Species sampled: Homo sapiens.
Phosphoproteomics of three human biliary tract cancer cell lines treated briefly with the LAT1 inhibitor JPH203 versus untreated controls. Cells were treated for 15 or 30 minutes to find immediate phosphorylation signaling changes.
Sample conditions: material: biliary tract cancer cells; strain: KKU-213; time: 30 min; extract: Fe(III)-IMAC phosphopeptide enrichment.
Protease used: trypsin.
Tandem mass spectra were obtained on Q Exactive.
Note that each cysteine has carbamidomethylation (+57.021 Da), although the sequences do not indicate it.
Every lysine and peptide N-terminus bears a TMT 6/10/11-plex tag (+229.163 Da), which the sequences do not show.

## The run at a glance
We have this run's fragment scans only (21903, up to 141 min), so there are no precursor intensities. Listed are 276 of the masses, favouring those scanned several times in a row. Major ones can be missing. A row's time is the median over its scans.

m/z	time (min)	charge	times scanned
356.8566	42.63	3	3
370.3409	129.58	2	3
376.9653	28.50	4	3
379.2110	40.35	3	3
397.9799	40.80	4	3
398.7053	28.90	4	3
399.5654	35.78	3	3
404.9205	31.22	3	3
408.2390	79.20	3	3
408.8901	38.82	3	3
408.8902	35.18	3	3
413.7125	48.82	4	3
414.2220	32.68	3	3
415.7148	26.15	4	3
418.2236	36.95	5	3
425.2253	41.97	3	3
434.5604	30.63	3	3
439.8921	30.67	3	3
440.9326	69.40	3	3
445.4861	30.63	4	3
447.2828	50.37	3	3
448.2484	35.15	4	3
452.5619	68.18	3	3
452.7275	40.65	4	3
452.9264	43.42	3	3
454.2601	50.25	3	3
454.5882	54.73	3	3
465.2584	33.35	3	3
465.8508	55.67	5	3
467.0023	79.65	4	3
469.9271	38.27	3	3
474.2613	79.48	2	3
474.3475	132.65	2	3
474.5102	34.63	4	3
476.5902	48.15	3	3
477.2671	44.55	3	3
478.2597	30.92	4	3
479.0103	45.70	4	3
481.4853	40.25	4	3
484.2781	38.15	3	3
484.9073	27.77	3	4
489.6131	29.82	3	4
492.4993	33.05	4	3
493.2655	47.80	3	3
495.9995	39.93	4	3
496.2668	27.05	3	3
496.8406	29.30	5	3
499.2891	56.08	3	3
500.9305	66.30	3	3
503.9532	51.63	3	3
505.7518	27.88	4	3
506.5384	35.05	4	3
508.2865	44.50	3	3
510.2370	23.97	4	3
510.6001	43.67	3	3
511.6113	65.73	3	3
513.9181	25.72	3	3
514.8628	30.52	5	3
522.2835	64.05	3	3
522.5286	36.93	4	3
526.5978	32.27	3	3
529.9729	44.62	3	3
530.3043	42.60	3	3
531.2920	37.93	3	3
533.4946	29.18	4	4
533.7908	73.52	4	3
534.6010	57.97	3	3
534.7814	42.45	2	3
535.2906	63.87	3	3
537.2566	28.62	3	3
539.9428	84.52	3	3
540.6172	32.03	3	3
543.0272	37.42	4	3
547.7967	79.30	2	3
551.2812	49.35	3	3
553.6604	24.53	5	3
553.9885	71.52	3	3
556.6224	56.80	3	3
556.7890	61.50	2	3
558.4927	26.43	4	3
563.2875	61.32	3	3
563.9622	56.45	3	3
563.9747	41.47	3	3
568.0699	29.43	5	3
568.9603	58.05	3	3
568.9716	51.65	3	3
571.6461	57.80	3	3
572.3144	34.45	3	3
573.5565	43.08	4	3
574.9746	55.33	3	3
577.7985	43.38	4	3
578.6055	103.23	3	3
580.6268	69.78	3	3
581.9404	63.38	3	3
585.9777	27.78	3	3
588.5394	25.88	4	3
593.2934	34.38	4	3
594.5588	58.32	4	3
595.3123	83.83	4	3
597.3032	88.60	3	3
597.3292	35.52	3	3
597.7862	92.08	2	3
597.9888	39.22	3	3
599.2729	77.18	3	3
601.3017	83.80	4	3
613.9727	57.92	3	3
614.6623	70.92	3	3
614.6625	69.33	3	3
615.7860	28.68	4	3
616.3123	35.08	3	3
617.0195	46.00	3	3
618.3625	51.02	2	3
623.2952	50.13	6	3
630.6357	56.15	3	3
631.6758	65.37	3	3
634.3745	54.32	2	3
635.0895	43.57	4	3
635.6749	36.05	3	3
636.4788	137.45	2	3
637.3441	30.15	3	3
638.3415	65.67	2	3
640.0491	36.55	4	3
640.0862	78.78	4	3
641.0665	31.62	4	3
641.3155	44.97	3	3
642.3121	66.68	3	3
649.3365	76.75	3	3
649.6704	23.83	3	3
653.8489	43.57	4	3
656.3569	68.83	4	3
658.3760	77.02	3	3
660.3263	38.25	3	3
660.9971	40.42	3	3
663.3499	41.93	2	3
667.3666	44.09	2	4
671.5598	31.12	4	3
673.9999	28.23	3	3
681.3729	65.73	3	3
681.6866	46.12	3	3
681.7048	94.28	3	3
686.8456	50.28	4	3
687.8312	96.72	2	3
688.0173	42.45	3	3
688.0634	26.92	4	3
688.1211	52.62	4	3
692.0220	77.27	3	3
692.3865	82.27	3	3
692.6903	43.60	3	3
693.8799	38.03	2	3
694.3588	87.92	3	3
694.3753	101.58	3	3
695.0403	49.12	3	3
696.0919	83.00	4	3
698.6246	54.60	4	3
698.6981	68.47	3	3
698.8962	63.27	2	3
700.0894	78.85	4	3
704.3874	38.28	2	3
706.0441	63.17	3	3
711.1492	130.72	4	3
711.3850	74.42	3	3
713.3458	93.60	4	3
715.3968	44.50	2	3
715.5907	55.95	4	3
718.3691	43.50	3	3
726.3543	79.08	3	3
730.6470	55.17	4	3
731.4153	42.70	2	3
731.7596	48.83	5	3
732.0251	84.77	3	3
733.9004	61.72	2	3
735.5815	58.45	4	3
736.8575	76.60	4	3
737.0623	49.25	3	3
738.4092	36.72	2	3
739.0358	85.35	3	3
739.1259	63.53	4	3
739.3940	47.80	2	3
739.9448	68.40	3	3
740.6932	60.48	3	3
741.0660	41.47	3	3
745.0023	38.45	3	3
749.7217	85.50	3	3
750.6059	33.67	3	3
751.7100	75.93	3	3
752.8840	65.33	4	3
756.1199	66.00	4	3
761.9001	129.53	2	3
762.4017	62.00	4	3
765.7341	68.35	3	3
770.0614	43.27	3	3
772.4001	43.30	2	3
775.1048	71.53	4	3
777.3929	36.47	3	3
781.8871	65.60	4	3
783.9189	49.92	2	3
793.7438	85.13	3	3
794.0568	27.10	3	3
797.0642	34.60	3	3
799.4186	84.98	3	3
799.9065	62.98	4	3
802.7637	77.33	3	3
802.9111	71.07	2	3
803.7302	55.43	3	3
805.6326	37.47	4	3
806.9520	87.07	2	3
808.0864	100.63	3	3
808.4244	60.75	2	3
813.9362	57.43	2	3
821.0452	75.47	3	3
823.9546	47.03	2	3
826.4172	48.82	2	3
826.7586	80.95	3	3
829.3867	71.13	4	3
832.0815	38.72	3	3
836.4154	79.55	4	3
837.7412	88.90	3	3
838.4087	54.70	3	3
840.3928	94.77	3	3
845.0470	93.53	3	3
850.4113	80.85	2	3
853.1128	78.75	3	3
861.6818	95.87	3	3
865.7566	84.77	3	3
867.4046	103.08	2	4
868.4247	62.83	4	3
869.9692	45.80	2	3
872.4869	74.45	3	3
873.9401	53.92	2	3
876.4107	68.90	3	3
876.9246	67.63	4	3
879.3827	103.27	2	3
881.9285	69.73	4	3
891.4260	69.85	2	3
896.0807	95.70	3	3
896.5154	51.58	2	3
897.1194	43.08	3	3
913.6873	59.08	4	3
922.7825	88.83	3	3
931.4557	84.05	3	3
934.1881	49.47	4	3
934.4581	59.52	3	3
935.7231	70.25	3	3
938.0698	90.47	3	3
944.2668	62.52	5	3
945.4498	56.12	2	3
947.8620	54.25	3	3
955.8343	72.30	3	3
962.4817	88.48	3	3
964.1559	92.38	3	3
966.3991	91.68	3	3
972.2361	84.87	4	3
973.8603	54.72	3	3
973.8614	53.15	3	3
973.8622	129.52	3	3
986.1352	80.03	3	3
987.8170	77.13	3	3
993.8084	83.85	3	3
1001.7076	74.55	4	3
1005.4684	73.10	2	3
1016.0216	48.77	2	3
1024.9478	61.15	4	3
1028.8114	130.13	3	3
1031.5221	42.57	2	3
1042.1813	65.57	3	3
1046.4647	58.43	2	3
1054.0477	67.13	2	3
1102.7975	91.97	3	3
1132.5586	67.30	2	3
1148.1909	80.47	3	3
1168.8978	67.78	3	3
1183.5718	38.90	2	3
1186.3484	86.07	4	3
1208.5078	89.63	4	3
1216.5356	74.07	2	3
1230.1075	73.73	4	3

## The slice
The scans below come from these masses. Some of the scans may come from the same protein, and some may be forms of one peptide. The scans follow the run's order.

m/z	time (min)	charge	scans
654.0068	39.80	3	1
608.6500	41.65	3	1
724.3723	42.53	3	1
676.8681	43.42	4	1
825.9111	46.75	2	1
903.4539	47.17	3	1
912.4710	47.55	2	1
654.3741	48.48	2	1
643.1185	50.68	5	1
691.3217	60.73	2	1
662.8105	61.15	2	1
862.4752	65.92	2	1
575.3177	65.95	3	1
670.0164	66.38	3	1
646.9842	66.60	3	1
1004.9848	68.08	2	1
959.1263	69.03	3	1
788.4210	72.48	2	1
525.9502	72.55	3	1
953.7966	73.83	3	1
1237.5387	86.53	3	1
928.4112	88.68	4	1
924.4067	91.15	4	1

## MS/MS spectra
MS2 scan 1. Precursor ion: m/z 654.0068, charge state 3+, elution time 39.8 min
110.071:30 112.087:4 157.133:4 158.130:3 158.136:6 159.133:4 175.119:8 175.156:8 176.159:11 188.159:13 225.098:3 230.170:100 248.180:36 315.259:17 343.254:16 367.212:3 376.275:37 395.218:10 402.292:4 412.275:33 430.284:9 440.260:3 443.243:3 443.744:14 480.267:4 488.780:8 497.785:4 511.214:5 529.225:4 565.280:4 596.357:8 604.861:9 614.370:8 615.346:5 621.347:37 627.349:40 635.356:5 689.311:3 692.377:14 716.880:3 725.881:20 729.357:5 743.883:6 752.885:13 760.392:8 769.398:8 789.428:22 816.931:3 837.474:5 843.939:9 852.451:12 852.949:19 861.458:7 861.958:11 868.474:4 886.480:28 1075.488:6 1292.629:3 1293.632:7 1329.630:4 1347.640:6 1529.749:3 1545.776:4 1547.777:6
Suggested sequence: ISPSHS(ph)RPPGGSDK, probability 45%; ISPS(ph)HSRPPGGSDK, probability 30%; IS(ph)PSHSRPPGGSDK, probability 25%
Localization is not certain.
Source protein: Mediator of RNA polymerase II transcription subunit 1 (MED1, Q15648)
Peak identities (best match):
cleaved tag: 230.170
prec-H3PO4^3: 621.347
y1: 376.275
b2-H2O: 412.275
imm(H): 110.071
y7: 886.480
y6: 789.428
a1: 315.259
b1: 343.254
y5: 692.377
y7^2: 443.744
y6^2: 395.218
b2: 430.284
b7-H3PO4^2: 488.780
b4: 614.370
y13-H3PO4^2: 760.392
b4-H2O: 596.357
b13-H3PO4^2: 743.883
internal PPGGSD: 511.214
y4: 635.356
imm(R-NH3): 112.087
a2: 402.292
y7-H2O: 868.474
b5-H2O^2: 367.212
y12-H3PO4^2: 716.880
internal SH: 225.098

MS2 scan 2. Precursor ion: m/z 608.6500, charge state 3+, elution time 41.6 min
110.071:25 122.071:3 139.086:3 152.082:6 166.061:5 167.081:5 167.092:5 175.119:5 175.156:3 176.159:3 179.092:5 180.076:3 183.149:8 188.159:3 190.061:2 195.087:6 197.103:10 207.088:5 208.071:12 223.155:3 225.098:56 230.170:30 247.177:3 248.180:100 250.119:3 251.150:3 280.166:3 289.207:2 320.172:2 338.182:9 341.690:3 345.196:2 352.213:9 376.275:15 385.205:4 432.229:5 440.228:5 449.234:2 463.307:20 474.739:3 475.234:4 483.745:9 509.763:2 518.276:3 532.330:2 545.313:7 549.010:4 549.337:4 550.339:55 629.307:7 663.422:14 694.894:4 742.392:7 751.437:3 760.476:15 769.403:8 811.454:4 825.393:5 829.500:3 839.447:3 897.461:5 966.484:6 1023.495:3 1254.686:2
Suggested sequence: SHISDQS(ph)PLSSK, probability 99%
Source protein: Lamina-associated polypeptide 2, isoform alpha (TMPO, P42166)
Peak identities:
y3: 550.339
cleaved tag: 230.170
imm(H): 110.071
y2: 463.307
y1: 376.275
y5: 760.476
y4: 663.422
b7-H3PO4^2: 483.745
internal HIS: 338.182
b5: 769.403
b7-H3PO4: 966.484
b6: 897.461
b6-H2O^2: 440.228
b5^2: 385.205
b3-H2O: 549.337
y2-H2O^2: 223.155
y6-H3PO4: 829.500
a1: 289.207
b6^2: 449.234
internal HIS-H2O: 320.172
y3-H2O: 532.330

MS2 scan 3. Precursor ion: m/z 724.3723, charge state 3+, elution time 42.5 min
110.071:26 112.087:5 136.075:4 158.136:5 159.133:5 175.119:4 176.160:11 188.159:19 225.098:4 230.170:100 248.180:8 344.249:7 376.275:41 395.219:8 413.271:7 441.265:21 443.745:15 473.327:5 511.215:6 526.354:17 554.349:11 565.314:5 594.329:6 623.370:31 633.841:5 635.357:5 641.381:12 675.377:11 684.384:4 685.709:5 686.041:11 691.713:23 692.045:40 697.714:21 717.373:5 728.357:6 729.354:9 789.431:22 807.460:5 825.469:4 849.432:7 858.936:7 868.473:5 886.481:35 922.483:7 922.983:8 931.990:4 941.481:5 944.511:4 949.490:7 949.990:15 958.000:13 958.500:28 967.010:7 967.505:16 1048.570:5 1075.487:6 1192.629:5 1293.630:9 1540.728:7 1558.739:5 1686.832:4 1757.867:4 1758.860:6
Suggested sequence: PNISPS(ph)HSRPPGGSDK, probability 70%; PNISPSHS(ph)RPPGGSDK, probability 15%; PNIS(ph)PSHSRPPGGSDK, probability 10%
Localization is not certain.
Source protein: Mediator of RNA polymerase II transcription subunit 1 (MED1, Q15648)
Peak identities (best match):
cleaved tag: 230.170
y1: 376.275
prec-H3PO4^3+i: 692.045
y7: 886.481
b4-H2O: 623.370
imm(H): 110.071
prec-H3PO4^3: 691.713
y6: 789.431
b2: 441.265
a3: 526.354
y7^2: 443.745
b4: 641.381
b3: 554.349
y6^2: 395.219
b15-H3PO4^2: 849.432
a2: 413.271
b9-H3PO4^2: 594.329
internal PPGGSD: 511.215
b6-H3PO4: 807.460
y7-H2O: 868.473
imm(R-NH3): 112.087
y9^2: 565.314
y10^2: 633.841
y4: 635.357
internal HS: 225.098
b7-H3PO4: 944.511

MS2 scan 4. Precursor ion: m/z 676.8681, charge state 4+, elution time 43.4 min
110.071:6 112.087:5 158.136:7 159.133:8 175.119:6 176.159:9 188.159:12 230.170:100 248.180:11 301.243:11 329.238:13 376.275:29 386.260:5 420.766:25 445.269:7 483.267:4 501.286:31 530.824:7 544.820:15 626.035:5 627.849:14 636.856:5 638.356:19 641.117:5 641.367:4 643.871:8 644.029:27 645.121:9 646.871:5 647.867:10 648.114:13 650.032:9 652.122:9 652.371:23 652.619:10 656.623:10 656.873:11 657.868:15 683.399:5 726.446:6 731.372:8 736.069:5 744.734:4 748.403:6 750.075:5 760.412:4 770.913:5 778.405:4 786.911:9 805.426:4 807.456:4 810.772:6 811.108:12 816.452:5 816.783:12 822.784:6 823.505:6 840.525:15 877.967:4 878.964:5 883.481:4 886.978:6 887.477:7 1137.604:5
Suggested sequence: no reliable match

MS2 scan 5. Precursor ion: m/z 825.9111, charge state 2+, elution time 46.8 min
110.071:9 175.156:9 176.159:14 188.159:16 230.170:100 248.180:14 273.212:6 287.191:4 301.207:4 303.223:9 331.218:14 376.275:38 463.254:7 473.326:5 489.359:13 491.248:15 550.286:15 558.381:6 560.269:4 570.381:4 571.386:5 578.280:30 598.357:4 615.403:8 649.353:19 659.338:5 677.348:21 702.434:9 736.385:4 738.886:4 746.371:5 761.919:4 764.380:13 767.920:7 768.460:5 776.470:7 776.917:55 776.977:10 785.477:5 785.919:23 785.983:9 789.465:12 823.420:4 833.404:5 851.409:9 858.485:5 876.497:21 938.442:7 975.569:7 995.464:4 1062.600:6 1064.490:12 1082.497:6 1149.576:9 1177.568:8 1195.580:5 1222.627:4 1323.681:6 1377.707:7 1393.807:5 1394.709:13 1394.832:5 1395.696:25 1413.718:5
Suggested sequence: TCSVSSSGS(ph)IK, probability 99%
Source protein: Protein phosphatase 1 regulatory subunit 29 (ELFN2, Q5R3F8)
Peak identities:
cleaved tag: 230.170
prec-H3PO4^2: 776.917
y1: 376.275
b3: 578.280
b4: 677.348
y7-H3PO4: 876.497
a4: 649.353
a3: 550.286
b2: 491.248
b1: 331.218
b5: 764.380
y2: 489.359
b9-H3PO4: 1064.490
y6-H3PO4: 789.465
a1: 303.223
y5-H3PO4: 702.434
b6: 851.409
b10-H3PO4: 1177.568
y4-H3PO4: 615.403
b7: 938.442
a2: 463.254
y8-H3PO4: 975.569
y3-H3PO4: 558.381
y9-H3PO4: 1062.600
b4-H2O: 659.338
b5-H2O: 746.371
b6-H2O: 833.404
a5: 736.385
a6: 823.420
b3-H2O: 560.269
y10-H3PO4: 1222.627
b8: 995.464

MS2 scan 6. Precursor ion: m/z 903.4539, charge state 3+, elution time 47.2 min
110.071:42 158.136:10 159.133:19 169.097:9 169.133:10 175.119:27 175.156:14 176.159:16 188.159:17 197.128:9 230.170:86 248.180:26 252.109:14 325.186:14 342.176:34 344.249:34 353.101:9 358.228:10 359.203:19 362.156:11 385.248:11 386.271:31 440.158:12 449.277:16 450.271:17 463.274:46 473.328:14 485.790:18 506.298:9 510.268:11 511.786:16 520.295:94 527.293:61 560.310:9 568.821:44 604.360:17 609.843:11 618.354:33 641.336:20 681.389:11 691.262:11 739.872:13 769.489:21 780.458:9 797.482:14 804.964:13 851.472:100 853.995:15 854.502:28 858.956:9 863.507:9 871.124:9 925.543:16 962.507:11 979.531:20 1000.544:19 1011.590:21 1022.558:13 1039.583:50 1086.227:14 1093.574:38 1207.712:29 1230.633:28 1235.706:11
Suggested sequence: RPAGSVQNPVY(ph)HNQPLNPAPSR, probability 90%
Source protein: Epidermal growth factor receptor (EGFR, P00533)
Peak identities:
y8: 851.472
b8^2: 520.295
cleaved tag: 230.170
y5: 527.293
b8: 1039.583
b7^2: 463.274
b9^2: 568.821
imm(H): 110.071
y10: 1093.574
y3-NH3: 342.176
b10^2: 618.354
b1: 386.271
a10: 1207.712
y11: 1230.633
y1: 175.119
a6: 769.489
a8: 1011.590
y6: 641.336
y9: 979.531
y3: 359.203
b7: 925.543
b8-NH3^2: 511.786
b6: 797.482
internal HN: 252.109
internal PLN: 325.186
b11^2: 739.872
b8-NH3: 1022.558
internal PVY(ph): 440.158
b10-NH3^2: 609.843
y5-NH3: 510.268
y9-NH3: 962.507
b5-NH3: 681.389
b10: 1235.706
internal PVY(ph)HN: 691.262
internal PV-CO: 169.133
internal PA: 169.097
internal PV: 197.128
b6-NH3: 780.458
b9-NH3^2: 560.310

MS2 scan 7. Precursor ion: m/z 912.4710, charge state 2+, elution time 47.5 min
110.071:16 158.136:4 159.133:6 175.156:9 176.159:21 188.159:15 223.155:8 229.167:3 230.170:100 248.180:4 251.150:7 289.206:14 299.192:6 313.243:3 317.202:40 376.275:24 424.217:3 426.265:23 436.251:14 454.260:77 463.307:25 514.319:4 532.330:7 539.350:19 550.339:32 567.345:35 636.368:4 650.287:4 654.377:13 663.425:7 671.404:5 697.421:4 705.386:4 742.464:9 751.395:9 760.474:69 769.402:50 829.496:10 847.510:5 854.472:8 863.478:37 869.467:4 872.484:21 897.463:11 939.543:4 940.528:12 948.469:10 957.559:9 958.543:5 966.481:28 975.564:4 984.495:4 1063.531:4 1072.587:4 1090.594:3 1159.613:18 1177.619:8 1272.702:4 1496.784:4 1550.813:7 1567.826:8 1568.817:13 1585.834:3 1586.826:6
Same neutral mass as scan 2, in a different charge state, but 6 min later. Recurring here: scan 2's b5, b6, y1, y2, y3, y4 and y5.
Suggested sequence: SHISDQS(ph)PLSSK, probability 99%
Source protein: Lamina-associated polypeptide 2, isoform alpha (TMPO, P42166)
Peak identities:
cleaved tag: 230.170
b2: 454.260
y5: 760.474
b5: 769.402
b1: 317.202
prec-H3PO4^2: 863.478
b3: 567.345
y3: 550.339
b7-H3PO4: 966.481
y2: 463.307
y1: 376.275
a2: 426.265
a3: 539.350
y9-H3PO4: 1159.613
imm(H): 110.071
b2-H2O: 436.251
a1: 289.206
b4: 654.377
b6: 897.463
y6-H3PO4: 829.496
y5-H2O: 742.464
y7-H3PO4: 957.559
b5-H2O: 751.395
internal HI-CO: 223.155
internal HI: 251.150
y3-H2O: 532.330
y4: 663.425
y8-H3PO4: 1072.587
y11-H3PO4^2: 705.386
y10-H3PO4: 1272.702
b8-H3PO4: 1063.531
b4-H2O: 636.368
a6: 869.467

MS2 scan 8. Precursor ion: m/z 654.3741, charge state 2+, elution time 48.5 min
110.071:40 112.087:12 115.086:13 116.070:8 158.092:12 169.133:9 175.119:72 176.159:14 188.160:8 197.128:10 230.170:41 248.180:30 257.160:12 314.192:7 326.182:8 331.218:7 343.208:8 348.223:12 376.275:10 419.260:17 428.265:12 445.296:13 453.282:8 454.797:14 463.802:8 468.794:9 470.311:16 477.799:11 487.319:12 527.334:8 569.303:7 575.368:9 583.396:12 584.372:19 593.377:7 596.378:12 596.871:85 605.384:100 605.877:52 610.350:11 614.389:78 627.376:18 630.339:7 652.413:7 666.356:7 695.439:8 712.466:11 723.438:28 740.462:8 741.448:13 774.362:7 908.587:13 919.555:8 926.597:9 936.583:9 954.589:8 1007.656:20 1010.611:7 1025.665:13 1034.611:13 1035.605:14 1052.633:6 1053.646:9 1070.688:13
Suggested sequence: TRAS(ph)LPVVR, probability 99%
Source protein: Sickle tail protein homolog (KIAA1217, Q5T5P2)
Peak identities:
prec-H3PO4^2: 605.384
y1: 175.119
cleaved tag: 230.170
b4-H3PO4: 627.376
b6-H3PO4^2: 419.260
y4: 470.311
y1-NH3: 158.092
imm(R-NH3): 112.087
b2: 487.319
y5: 583.396
y2-NH3: 257.160
b7-H3PO4^2: 468.794
b7-H3PO4: 936.583
b5-H3PO4: 740.462
y4-NH3: 453.282
b4-H3PO4^2: 314.192
y6-H3PO4: 652.413
b1: 331.218

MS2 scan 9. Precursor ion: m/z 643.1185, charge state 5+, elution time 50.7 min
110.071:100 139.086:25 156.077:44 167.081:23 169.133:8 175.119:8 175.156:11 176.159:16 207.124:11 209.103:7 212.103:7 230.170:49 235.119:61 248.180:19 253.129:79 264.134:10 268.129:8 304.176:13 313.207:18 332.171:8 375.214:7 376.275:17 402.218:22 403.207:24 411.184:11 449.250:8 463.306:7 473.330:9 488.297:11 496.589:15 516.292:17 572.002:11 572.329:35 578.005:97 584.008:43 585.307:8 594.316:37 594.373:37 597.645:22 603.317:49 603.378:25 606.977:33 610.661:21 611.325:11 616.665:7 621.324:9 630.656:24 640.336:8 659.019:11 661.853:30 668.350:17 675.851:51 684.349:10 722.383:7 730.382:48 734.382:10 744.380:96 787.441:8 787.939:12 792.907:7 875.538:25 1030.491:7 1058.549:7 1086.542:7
Suggested sequence: GDGPGAPRPGSTAHPPHAIPNS(ph)PPSTPVPH, probability 80%; GDGPGAPRPGSTAHPPHAIPNSPPST(ph)PVPH, probability 5%
Localization is not certain.
Source protein: Sickle tail protein homolog (KIAA1217, Q5T5P2)
Peak identities (best match):
imm(H): 110.071
b14^2: 744.380
y2: 253.129
y2-H2O: 235.119
b13^2: 675.851
cleaved tag: 230.170
y1: 156.077
b17^3: 606.977
internal AHPP: 403.207
b18^3: 630.656
b2: 402.218
internal PPHAI: 516.292
b19^3: 668.350
b14^3: 496.589
y7: 734.382
b6: 684.349
y4: 449.250
internal HPP: 332.171
b12^2: 640.336
b15^2: 792.907
internal GPG: 212.103

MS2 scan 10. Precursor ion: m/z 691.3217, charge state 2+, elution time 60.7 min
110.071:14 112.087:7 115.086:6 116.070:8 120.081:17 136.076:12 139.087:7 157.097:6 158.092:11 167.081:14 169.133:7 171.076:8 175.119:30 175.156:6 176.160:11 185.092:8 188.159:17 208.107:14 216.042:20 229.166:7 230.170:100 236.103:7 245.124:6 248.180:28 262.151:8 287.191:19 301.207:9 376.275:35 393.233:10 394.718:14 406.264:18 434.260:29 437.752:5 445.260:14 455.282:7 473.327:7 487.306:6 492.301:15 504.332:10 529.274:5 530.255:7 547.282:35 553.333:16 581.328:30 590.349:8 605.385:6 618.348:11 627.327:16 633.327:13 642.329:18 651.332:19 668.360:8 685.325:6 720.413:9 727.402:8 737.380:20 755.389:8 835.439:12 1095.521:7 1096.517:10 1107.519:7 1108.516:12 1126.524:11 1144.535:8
Suggested sequence: GFFSS(ph)PSTSR, probability 95%
Source protein: Epidermal growth factor receptor (EGFR, P00533)
Peak identities:
cleaved tag: 230.170
y5: 547.282
y1: 175.119
b3: 581.328
b2: 434.260
b5-H3PO4: 737.380
b1: 287.191
prec-H3PO4^2: 642.329
a2: 406.264
imm(F): 120.081
a3: 553.333
y1-NH3: 158.092
y2: 262.151
b4: 668.360
y5-NH3: 530.255
imm(R-NH3): 112.087
y2-NH3: 245.124
y5-H2O: 529.274

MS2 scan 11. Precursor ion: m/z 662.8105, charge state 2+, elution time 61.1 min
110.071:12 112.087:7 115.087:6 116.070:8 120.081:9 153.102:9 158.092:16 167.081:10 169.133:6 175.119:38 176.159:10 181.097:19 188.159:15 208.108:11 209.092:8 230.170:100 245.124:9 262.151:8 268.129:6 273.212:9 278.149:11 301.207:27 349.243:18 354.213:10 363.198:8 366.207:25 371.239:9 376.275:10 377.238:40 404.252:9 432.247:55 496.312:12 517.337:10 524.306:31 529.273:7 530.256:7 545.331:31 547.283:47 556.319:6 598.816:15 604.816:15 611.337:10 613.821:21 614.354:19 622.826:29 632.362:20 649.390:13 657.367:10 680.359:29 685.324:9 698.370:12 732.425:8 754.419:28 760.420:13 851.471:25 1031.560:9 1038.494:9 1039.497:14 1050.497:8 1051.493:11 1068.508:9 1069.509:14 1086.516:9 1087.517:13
Compared with scan 10, this peptide measures about 57.02 Da lighter. Recurring here: scan 10's y1, y2 and y5. Moved by the same mass: that scan's b2 to 377.238 (b1 here), b3 to 524.306 (b2 here), b4 to 611.337 (b3 here).
Suggested sequence: FFSS(ph)PSTSR, probability 98%
Source protein: Epidermal growth factor receptor (EGFR, P00533)
Peak identities:
cleaved tag: 230.170
y5: 547.283
b1: 377.238
y1: 175.119
b2: 524.306
b4-H3PO4: 680.359
prec-H3PO4^2: 613.821
a1: 349.243
y1-NH3: 158.092
a2: 496.312
b3: 611.337
imm(F): 120.081
y2-NH3: 245.124
y2: 262.151
y3: 363.198
y5-NH3: 530.256
y5-H2O: 529.273
imm(R-NH3): 112.087

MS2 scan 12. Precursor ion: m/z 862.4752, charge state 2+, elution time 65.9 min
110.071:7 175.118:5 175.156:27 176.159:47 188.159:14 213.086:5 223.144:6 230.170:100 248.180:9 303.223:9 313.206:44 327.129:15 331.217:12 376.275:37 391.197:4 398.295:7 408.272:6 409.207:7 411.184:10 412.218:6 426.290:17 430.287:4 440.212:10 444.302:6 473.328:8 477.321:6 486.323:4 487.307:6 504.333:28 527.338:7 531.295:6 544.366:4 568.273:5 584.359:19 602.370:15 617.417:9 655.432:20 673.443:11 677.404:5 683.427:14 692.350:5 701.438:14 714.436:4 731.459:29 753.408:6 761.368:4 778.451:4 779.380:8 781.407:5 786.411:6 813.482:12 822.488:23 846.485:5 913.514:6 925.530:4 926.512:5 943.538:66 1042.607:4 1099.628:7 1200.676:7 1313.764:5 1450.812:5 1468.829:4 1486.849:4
Suggested sequence: T(ph)ITGVPDNIQK, probability 98%
Source protein: Isoform 2 of NHS-like protein 1 (NHSL1, Q5SYE7-2)
Peak identities:
cleaved tag: 230.170
y6: 943.538
y1: 376.275
y4: 731.459
y2: 504.333
b4-H3PO4: 584.359
b2-H3PO4: 426.290
internal PDN: 327.129
b5-H3PO4: 683.427
prec-H3PO4^2: 813.482
internal PDNI: 440.212
b1: 411.184
y3: 617.417
b3-H3PO4: 527.338
y9: 1200.676
y8: 1099.628
a5: 753.408
y2-NH3: 487.307
y6-NH3: 926.512
internal PDNIQ: 568.273
y10: 1313.764
b5: 781.407
y5: 846.485
y6-H2O: 925.530
y4-NH3: 714.436
y7: 1042.607
y2-H2O: 486.323

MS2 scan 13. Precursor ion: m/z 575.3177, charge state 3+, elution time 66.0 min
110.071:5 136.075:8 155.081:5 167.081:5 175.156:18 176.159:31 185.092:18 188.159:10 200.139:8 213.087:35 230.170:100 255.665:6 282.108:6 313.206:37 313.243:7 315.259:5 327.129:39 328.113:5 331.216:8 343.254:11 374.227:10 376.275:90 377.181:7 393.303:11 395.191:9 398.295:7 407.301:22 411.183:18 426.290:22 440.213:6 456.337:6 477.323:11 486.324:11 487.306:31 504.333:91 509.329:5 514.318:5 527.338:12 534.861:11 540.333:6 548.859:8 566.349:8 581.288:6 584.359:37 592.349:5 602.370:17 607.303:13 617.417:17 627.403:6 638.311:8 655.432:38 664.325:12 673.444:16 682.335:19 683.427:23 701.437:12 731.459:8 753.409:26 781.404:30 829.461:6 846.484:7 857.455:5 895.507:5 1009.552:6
Same neutral mass as scan 12, at another charge and at about the same time. Recurring here: scan 12's b1, b5, y1, y2, y3, y4 and y5.
Suggested sequence: T(ph)ITGVPDNIQK, probability 99%
Source protein: Isoform 2 of NHS-like protein 1 (NHSL1, Q5SYE7-2)
Peak identities:
cleaved tag: 230.170
y2: 504.333
y1: 376.275
internal PDN: 327.129
b4-H3PO4: 584.359
internal PD: 213.087
y2-NH3: 487.306
b5: 781.404
a5: 753.409
b5-H3PO4: 683.427
b2-H3PO4: 426.290
b4: 682.335
b1: 411.183
internal PD-CO: 185.092
y3: 617.417
b3-H2O: 607.303
b4-H2O: 664.325
b3-H3PO4: 527.338
y2-H2O: 486.324
y4: 731.459
y5: 846.484
b8-H3PO4: 1009.552
internal PDNI: 440.213
y5-NH3: 829.461
b7-H3PO4: 895.507

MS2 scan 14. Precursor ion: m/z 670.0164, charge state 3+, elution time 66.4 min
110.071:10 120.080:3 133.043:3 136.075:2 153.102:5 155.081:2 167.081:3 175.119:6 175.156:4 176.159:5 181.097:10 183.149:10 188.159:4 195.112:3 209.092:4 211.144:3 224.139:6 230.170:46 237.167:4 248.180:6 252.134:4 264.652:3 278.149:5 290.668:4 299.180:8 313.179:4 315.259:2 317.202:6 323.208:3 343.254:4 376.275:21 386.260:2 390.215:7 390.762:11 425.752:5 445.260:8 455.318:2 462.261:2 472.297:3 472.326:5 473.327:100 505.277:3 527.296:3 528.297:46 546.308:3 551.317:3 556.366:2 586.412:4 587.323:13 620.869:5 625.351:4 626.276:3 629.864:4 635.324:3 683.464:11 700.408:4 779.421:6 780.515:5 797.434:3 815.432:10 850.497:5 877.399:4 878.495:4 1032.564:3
Suggested sequence: SQT(ph)PPGVAT(ph)PPIPK, probability 99%
Source protein: Mediator of RNA polymerase II transcription subunit 1 (MED1, Q15648)
Peak identities:
y2: 473.327
cleaved tag: 230.170
b3-H3PO4: 528.297
y1: 376.275
y4: 683.464
y5^2: 390.762
internal PI-CO: 183.149
b2: 445.260
b6-H3PO4: 779.421
b1: 317.202
y5: 780.515
y2^2: 237.167
b7-H3PO4: 878.495
y3: 586.412
internal PPG: 252.134
b4-H3PO4: 625.351
b6: 877.399
y7: 1032.564
internal PI: 211.144
y13-H3PO4^2: 797.434
b3: 626.276
internal PP: 195.112
internal PG: 155.081
y2-H2O: 455.318

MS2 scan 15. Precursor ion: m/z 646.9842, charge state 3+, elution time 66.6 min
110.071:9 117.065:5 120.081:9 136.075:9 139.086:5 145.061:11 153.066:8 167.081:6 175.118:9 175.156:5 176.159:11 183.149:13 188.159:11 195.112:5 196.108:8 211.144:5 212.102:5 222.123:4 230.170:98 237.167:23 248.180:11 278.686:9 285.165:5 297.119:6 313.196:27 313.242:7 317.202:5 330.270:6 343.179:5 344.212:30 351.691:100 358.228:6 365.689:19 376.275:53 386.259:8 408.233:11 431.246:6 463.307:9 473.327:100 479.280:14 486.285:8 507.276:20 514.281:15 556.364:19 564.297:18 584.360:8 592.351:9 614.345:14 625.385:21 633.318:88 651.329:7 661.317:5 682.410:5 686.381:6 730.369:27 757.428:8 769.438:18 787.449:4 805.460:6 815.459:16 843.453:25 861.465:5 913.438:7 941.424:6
Suggested sequence: NYGS(ph)PLISGST(ph)PK, probability 90%
Source protein: Mediator of RNA polymerase II transcription subunit 1 (MED1, Q15648)
Peak identities:
y2: 473.327
cleaved tag: 230.170
b4-H3PO4: 633.318
y1: 376.275
b1: 344.212
b5-H3PO4: 730.369
b6-H3PO4: 843.453
y2^2: 237.167
b2: 507.276
y3-H3PO4: 556.364
b3: 564.297
a2: 479.280
internal PL-CO: 183.149
internal SG: 145.061
imm(Y): 136.075
y3-H3PO4^2: 278.686
a6: 913.438
b6: 941.424
internal SG-CO: 117.065
internal PL: 211.144
y6-H3PO4: 787.449

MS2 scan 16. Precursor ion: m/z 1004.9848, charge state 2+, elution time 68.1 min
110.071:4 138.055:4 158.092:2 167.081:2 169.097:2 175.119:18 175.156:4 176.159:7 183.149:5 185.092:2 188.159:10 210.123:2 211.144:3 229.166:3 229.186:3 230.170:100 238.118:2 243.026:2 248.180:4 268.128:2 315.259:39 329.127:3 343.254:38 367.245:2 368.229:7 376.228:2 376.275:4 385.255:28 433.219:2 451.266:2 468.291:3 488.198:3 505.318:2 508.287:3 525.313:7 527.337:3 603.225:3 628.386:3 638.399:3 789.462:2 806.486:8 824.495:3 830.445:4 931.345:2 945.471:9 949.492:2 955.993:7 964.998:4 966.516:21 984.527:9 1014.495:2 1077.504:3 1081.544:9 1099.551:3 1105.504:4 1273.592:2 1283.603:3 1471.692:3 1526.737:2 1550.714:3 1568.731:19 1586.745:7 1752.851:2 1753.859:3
Suggested sequence: LPSTSDDCPAIGT(ph)PLR, probability 99%
Source protein: Mediator of RNA polymerase II transcription subunit 1 (MED1, Q15648)
Peak identities:
cleaved tag: 230.170
a1: 315.259
b1: 343.254
y3: 385.255
y9-H3PO4: 966.516
y15-H3PO4: 1568.731
y1: 175.119
y10-H3PO4: 1081.544
b7: 945.471
y8-H3PO4: 806.486
prec-H3PO4^2: 955.993
y3-NH3: 368.229
y5-H3PO4: 525.313
internal PL-CO: 183.149
b6: 830.445
b8: 1105.504
internal PSTSDD: 603.225
y12-H3PO4: 1283.603
y4-H3PO4: 468.291
internal PL: 211.144
a8: 1077.504
y14-H3PO4: 1471.692
internal PSTSD: 488.198
b3: 527.337
internal CPA: 329.127
y6-H3PO4: 638.399
b4: 628.386
b10: 1273.592
internal PA: 169.097
internal PS: 185.092
y1-NH3: 158.092
y3-H2O: 367.245
b13-H3PO4: 1526.737
internal PS-H2O: 167.081

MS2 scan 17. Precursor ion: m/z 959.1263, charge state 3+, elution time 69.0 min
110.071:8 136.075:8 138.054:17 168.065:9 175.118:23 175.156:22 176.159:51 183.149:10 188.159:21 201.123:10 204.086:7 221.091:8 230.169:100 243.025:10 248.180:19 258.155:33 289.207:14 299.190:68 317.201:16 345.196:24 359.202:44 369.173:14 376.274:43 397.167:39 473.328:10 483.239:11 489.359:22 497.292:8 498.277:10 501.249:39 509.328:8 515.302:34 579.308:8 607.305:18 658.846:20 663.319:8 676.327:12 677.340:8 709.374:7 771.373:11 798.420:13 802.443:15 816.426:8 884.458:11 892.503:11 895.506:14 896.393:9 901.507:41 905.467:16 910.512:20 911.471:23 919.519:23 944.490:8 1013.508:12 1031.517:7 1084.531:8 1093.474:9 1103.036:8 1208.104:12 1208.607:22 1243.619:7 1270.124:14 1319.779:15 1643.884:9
Suggested sequence: S(ph)PISSDQSLSM(ox)TSNTILSADRPSR, probability 90%
Source protein: Mediator of RNA polymerase II transcription subunit 1 (MED1, Q15648)
Peak identities:
cleaved tag: 230.169
y3: 359.202
b1: 397.167
y4: 515.302
y4^2: 258.155
y1: 175.118
y12^2: 658.846
b3: 607.305
a1: 369.173
b6-H3PO4: 798.420
b8-H3PO4: 1013.508
b4-H2O: 676.327
y8-NH3: 884.458
y7-NH3: 771.373
y4-NH3: 498.277
b8-H2O: 1093.474
b6: 896.393
b3-H3PO4: 509.328
y4-H2O: 497.292
a3: 579.308
y13^2: 709.374

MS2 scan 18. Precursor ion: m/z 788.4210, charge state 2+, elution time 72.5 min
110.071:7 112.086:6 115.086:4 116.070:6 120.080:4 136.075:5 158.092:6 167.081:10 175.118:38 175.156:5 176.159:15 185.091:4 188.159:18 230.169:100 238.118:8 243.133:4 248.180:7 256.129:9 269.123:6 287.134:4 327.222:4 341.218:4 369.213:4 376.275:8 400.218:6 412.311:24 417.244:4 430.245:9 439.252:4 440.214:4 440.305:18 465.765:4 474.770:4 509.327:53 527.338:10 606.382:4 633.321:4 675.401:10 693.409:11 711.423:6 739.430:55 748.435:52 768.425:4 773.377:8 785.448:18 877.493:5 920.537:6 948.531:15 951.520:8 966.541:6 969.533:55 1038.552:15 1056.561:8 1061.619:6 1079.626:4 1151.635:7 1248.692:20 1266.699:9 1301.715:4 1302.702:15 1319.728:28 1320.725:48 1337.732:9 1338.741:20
Suggested sequence: PIS(ph)PSPSAILER, probability 99%
Source protein: Sickle tail protein homolog (KIAA1217, Q5T5P2)
Peak identities:
cleaved tag: 230.169
prec-H3PO4^2: 739.430
y9: 969.533
b3-H3PO4: 509.327
y1: 175.118
a2: 412.311
b2: 440.305
y7: 785.448
y10-H3PO4: 1038.552
b8-H3PO4: 948.531
b5-H3PO4: 693.409
internal PS-H2O: 167.081
internal PSA: 256.129
internal PSA-H2O: 238.118
y9-H2O: 951.520
b5-H2O: 773.377
y11-H3PO4: 1151.635
y1-NH3: 158.092
b9-H3PO4: 1061.619
imm(R-NH3): 112.086
y3-NH3: 400.218
b7-H3PO4: 877.493
internal PS: 185.091
y3: 417.244
y2-NH3: 287.134
b1: 327.222
y7-NH3: 768.425
internal PSAI: 369.213
internal LE: 243.133
internal PSPSA: 440.214
b4-H3PO4: 606.382

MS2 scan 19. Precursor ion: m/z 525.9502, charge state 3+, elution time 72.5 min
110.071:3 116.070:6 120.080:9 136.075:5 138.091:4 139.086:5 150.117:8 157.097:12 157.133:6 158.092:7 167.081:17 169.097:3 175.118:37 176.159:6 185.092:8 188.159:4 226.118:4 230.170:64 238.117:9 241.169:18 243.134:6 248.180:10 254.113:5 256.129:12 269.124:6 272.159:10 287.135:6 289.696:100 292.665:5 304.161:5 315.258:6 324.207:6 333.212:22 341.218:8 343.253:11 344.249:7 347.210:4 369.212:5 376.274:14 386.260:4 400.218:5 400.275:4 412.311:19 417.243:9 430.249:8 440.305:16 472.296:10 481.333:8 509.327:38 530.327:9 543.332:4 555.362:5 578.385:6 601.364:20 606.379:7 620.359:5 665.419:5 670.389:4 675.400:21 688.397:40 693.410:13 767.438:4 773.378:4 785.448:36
The same neutral mass as scan 18, in a different charge state and at about the same time. The peaks in common include scan 18's b2, y1, y3 and y7.
Suggested sequence: PIS(ph)PSPSAILER, probability 98%
Source protein: Sickle tail protein homolog (KIAA1217, Q5T5P2)
Peak identities:
cleaved tag: 230.170
y6: 688.397
b3-H3PO4: 509.327
y1: 175.118
y7: 785.448
y5: 601.364
a2: 412.311
b2: 440.305
b5-H3PO4: 693.410
internal PSA: 256.129
internal SAI: 272.159
y4: 530.327
y3: 417.243
internal PSA-H2O: 238.117
b4-H3PO4: 606.379
y1-NH3: 158.092
y2-NH3: 287.135
y2: 304.161
y3-NH3: 400.218
internal PSAI: 369.212
y6-H2O: 670.389
b5-H2O: 773.378
y7-H2O: 767.438

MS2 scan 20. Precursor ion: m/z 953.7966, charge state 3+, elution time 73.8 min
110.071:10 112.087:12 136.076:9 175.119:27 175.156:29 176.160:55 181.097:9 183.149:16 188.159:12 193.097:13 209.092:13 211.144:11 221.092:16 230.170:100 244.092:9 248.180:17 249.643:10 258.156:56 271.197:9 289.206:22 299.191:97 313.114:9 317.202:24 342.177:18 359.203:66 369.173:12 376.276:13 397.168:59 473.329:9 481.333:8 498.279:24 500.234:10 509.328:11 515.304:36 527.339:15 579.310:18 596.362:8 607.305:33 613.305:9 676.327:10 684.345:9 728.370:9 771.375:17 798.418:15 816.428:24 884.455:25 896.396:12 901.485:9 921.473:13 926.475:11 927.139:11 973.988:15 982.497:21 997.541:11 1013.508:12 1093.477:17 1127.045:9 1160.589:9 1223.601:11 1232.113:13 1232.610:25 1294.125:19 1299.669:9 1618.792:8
Compared with scan 17, the neutral mass is about 15.99 Da lighter. Shared peaks include scan 17's b1, b3, b6, y1, y3, y4 and y4^2.
Suggested sequence: S(ph)PISSDQSLSMTSNTILSADRPSR, probability 90%
Source protein: Mediator of RNA polymerase II transcription subunit 1 (MED1, Q15648)
Peak identities:
cleaved tag: 230.170
y3: 359.203
b1: 397.168
y4^2: 258.156
y4: 515.304
b3: 607.305
y1: 175.119
y23^2+i: 1232.610
y8-NH3: 884.455
y4-NH3: 498.279
y18^2: 982.497
a3: 579.310
y3-NH3: 342.177
y7-NH3: 771.375
b8-H2O: 1093.477
internal PI-CO: 183.149
b6-H3PO4: 798.418
y18-NH3^2: 973.988
y23^2: 1232.113
b6: 896.396
imm(R-NH3): 112.087
b8-H3PO4: 1013.508
a1: 369.173
internal PI: 211.144
b7-H3PO4: 926.475
b3-H3PO4: 509.328
y9-NH3: 997.541
y23-NH3^2: 1223.601
b4-H2O: 676.327
y4-NH3^2: 249.643
internal PISSD: 500.234
y21^2: 1127.045
y8: 901.485
y12-NH3: 1299.669
y5-NH3: 613.305
internal DQ: 244.092
y6-NH3: 684.345
b4-H3PO4: 596.362
y15-NH3: 1618.792

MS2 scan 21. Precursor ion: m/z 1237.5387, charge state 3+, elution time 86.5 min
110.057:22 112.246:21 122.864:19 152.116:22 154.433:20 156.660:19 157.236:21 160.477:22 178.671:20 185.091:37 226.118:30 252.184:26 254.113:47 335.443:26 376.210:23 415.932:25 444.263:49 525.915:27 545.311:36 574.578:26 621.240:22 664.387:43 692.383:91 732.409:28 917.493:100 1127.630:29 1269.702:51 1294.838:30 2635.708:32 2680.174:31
Suggested sequence: VDTFPQPLAAPQCHTLLAPEM(ox)EDNEMSCS(ph)P, probability 45%
Source protein: tRNA (cytidine(32)/guanosine(34)-2'-O)-methyltransferase (FTSJ1, Q9UET6), if the peptide is right
Peak identities:
b6: 917.493
b4: 692.383
b10: 1269.702
b2: 444.263
a4: 664.387
y2-H3PO4: 185.091
b3: 545.311
b8: 1127.630

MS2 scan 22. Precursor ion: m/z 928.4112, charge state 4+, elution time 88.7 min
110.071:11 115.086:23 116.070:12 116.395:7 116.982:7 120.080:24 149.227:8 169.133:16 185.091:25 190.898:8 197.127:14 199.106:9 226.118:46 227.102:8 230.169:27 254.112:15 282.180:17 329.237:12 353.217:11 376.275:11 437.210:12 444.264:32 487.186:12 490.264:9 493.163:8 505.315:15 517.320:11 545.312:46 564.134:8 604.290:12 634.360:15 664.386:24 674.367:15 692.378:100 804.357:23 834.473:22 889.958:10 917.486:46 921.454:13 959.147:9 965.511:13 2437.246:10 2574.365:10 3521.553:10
Suggested sequence: VDTFPQPLAAPQCHTLLAPEM(ox)EDNEMSCS(ph)P, probability 45%; VDTFPQPLAAPQCHTLLAPEM(ox)EDNEMS(ph)CSP, probability 5%; VDTFPQPLAAPQCHT(ph)LLAPEMEDNEM(ox)SCSP, probability 5%; VDTFPQPLAAPQCHT(ph)LLAPEM(ox)EDNEMSCSP, probability 5%
Localization is not certain.
Source protein: tRNA (cytidine(32)/guanosine(34)-2'-O)-methyltransferase (FTSJ1, Q9UET6), if the peptide is right
Peak identities (best match):
b4: 692.378
internal PQ: 226.118
b6: 917.486
b3: 545.312
b2: 444.264
cleaved tag: 230.169
y2-H3PO4: 185.091
imm(F): 120.080
a4: 664.386
internal PLA: 282.180
b4-H2O: 674.367
b1: 329.237
y1: 116.070
a3: 517.320
internal PLAA: 353.217
imm(H): 110.071
internal PE-CO: 199.106
internal PE: 227.102

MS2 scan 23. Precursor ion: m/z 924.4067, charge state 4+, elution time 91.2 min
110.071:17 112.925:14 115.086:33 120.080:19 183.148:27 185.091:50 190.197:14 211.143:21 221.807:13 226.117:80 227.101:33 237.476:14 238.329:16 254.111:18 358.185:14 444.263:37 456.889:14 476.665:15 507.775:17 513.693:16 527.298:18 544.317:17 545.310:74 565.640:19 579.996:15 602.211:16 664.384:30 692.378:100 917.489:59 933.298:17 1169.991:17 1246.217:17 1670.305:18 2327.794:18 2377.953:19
Suggested sequence: VDTFPQPLAAPQCHTLLAPEMEDNEMSCS(ph)P, probability 55%
Source protein: tRNA (cytidine(32)/guanosine(34)-2'-O)-methyltransferase (FTSJ1, Q9UET6), if the peptide is right
Peak identities:
b4: 692.378
internal PQ: 226.117
b3: 545.310
b6: 917.489
y2-H3PO4: 185.091
b2: 444.263
internal PE: 227.101
a4: 664.384
internal PL-CO: 183.148
internal PL: 211.143
imm(F): 120.080
b3-H2O: 527.298
imm(H): 110.071
internal PEMED: 602.211

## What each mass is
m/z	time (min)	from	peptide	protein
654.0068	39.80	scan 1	ISPSHS(ph)RPPGGSDK (site uncertain)	MED1
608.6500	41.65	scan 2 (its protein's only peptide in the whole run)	SHISDQS(ph)PLSSK	TMPO (rests on one peptide)
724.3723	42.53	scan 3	PNISPS(ph)HSRPPGGSDK (site uncertain)	MED1
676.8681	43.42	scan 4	not assigned	-
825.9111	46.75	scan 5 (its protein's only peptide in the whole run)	TCSVSSSGS(ph)IK	ELFN2 (rests on one peptide)
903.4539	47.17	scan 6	RPAGSVQNPVY(ph)HNQPLNPAPSR	EGFR
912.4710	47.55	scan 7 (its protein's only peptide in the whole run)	SHISDQS(ph)PLSSK	TMPO (rests on one peptide)
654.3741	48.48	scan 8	TRAS(ph)LPVVR	KIAA1217
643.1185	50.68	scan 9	GDGPGAPRPGSTAHPPHAIPNS(ph)PPSTPVPH (site uncertain)	KIAA1217
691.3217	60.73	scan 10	GFFSS(ph)PSTSR	EGFR
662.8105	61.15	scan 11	FFSS(ph)PSTSR	EGFR
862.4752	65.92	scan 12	T(ph)ITGVPDNIQK	NHSL1
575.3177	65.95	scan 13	T(ph)ITGVPDNIQK	NHSL1
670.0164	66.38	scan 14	SQT(ph)PPGVAT(ph)PPIPK	MED1
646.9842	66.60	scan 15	NYGS(ph)PLISGST(ph)PK	MED1
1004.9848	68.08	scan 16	LPSTSDDCPAIGT(ph)PLR	MED1
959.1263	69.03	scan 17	S(ph)PISSDQSLSM(ox)TSNTILSADRPSR	MED1
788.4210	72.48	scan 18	PIS(ph)PSPSAILER	KIAA1217
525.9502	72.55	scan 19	PIS(ph)PSPSAILER	KIAA1217
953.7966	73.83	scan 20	S(ph)PISSDQSLSMTSNTILSADRPSR	MED1
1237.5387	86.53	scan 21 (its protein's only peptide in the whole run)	VDTFPQPLAAPQCHTLLAPEM(ox)EDNEMSCS(ph)P (only a guess)	FTSJ1, if the peptide is right (rests on one peptide)
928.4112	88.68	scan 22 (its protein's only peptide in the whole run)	VDTFPQPLAAPQCHTLLAPEM(ox)EDNEMSCS(ph)P (only a guess)	FTSJ1, if the peptide is right (rests on one peptide)
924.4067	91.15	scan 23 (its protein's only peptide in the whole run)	VDTFPQPLAAPQCHTLLAPEMEDNEMSCS(ph)P (uncertain)	FTSJ1, if the peptide is right (rests on one peptide)

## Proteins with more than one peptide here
- Scans 1, 3, 14, 15, 16, 17 and 20: 6 peptides of Mediator of RNA polymerase II transcription subunit 1 (MED1, Q15648). These scans cover residues 793-808, 1049-1062, 1189-1204, 1430-1442 and 1536-1559 of its 1581 residues.
- Scans 6, 10 and 11: 3 peptides of Epidermal growth factor receptor (EGFR, P00533). These scans cover residues 1022-1031 and 1100-1121 of its 1210 residues.
- Scans 8, 9, 18 and 19: 3 peptides of Sickle tail protein homolog (KIAA1217, Q5T5P2). These scans cover residues 166-174, 292-321 and 359-370 of its 1943 residues.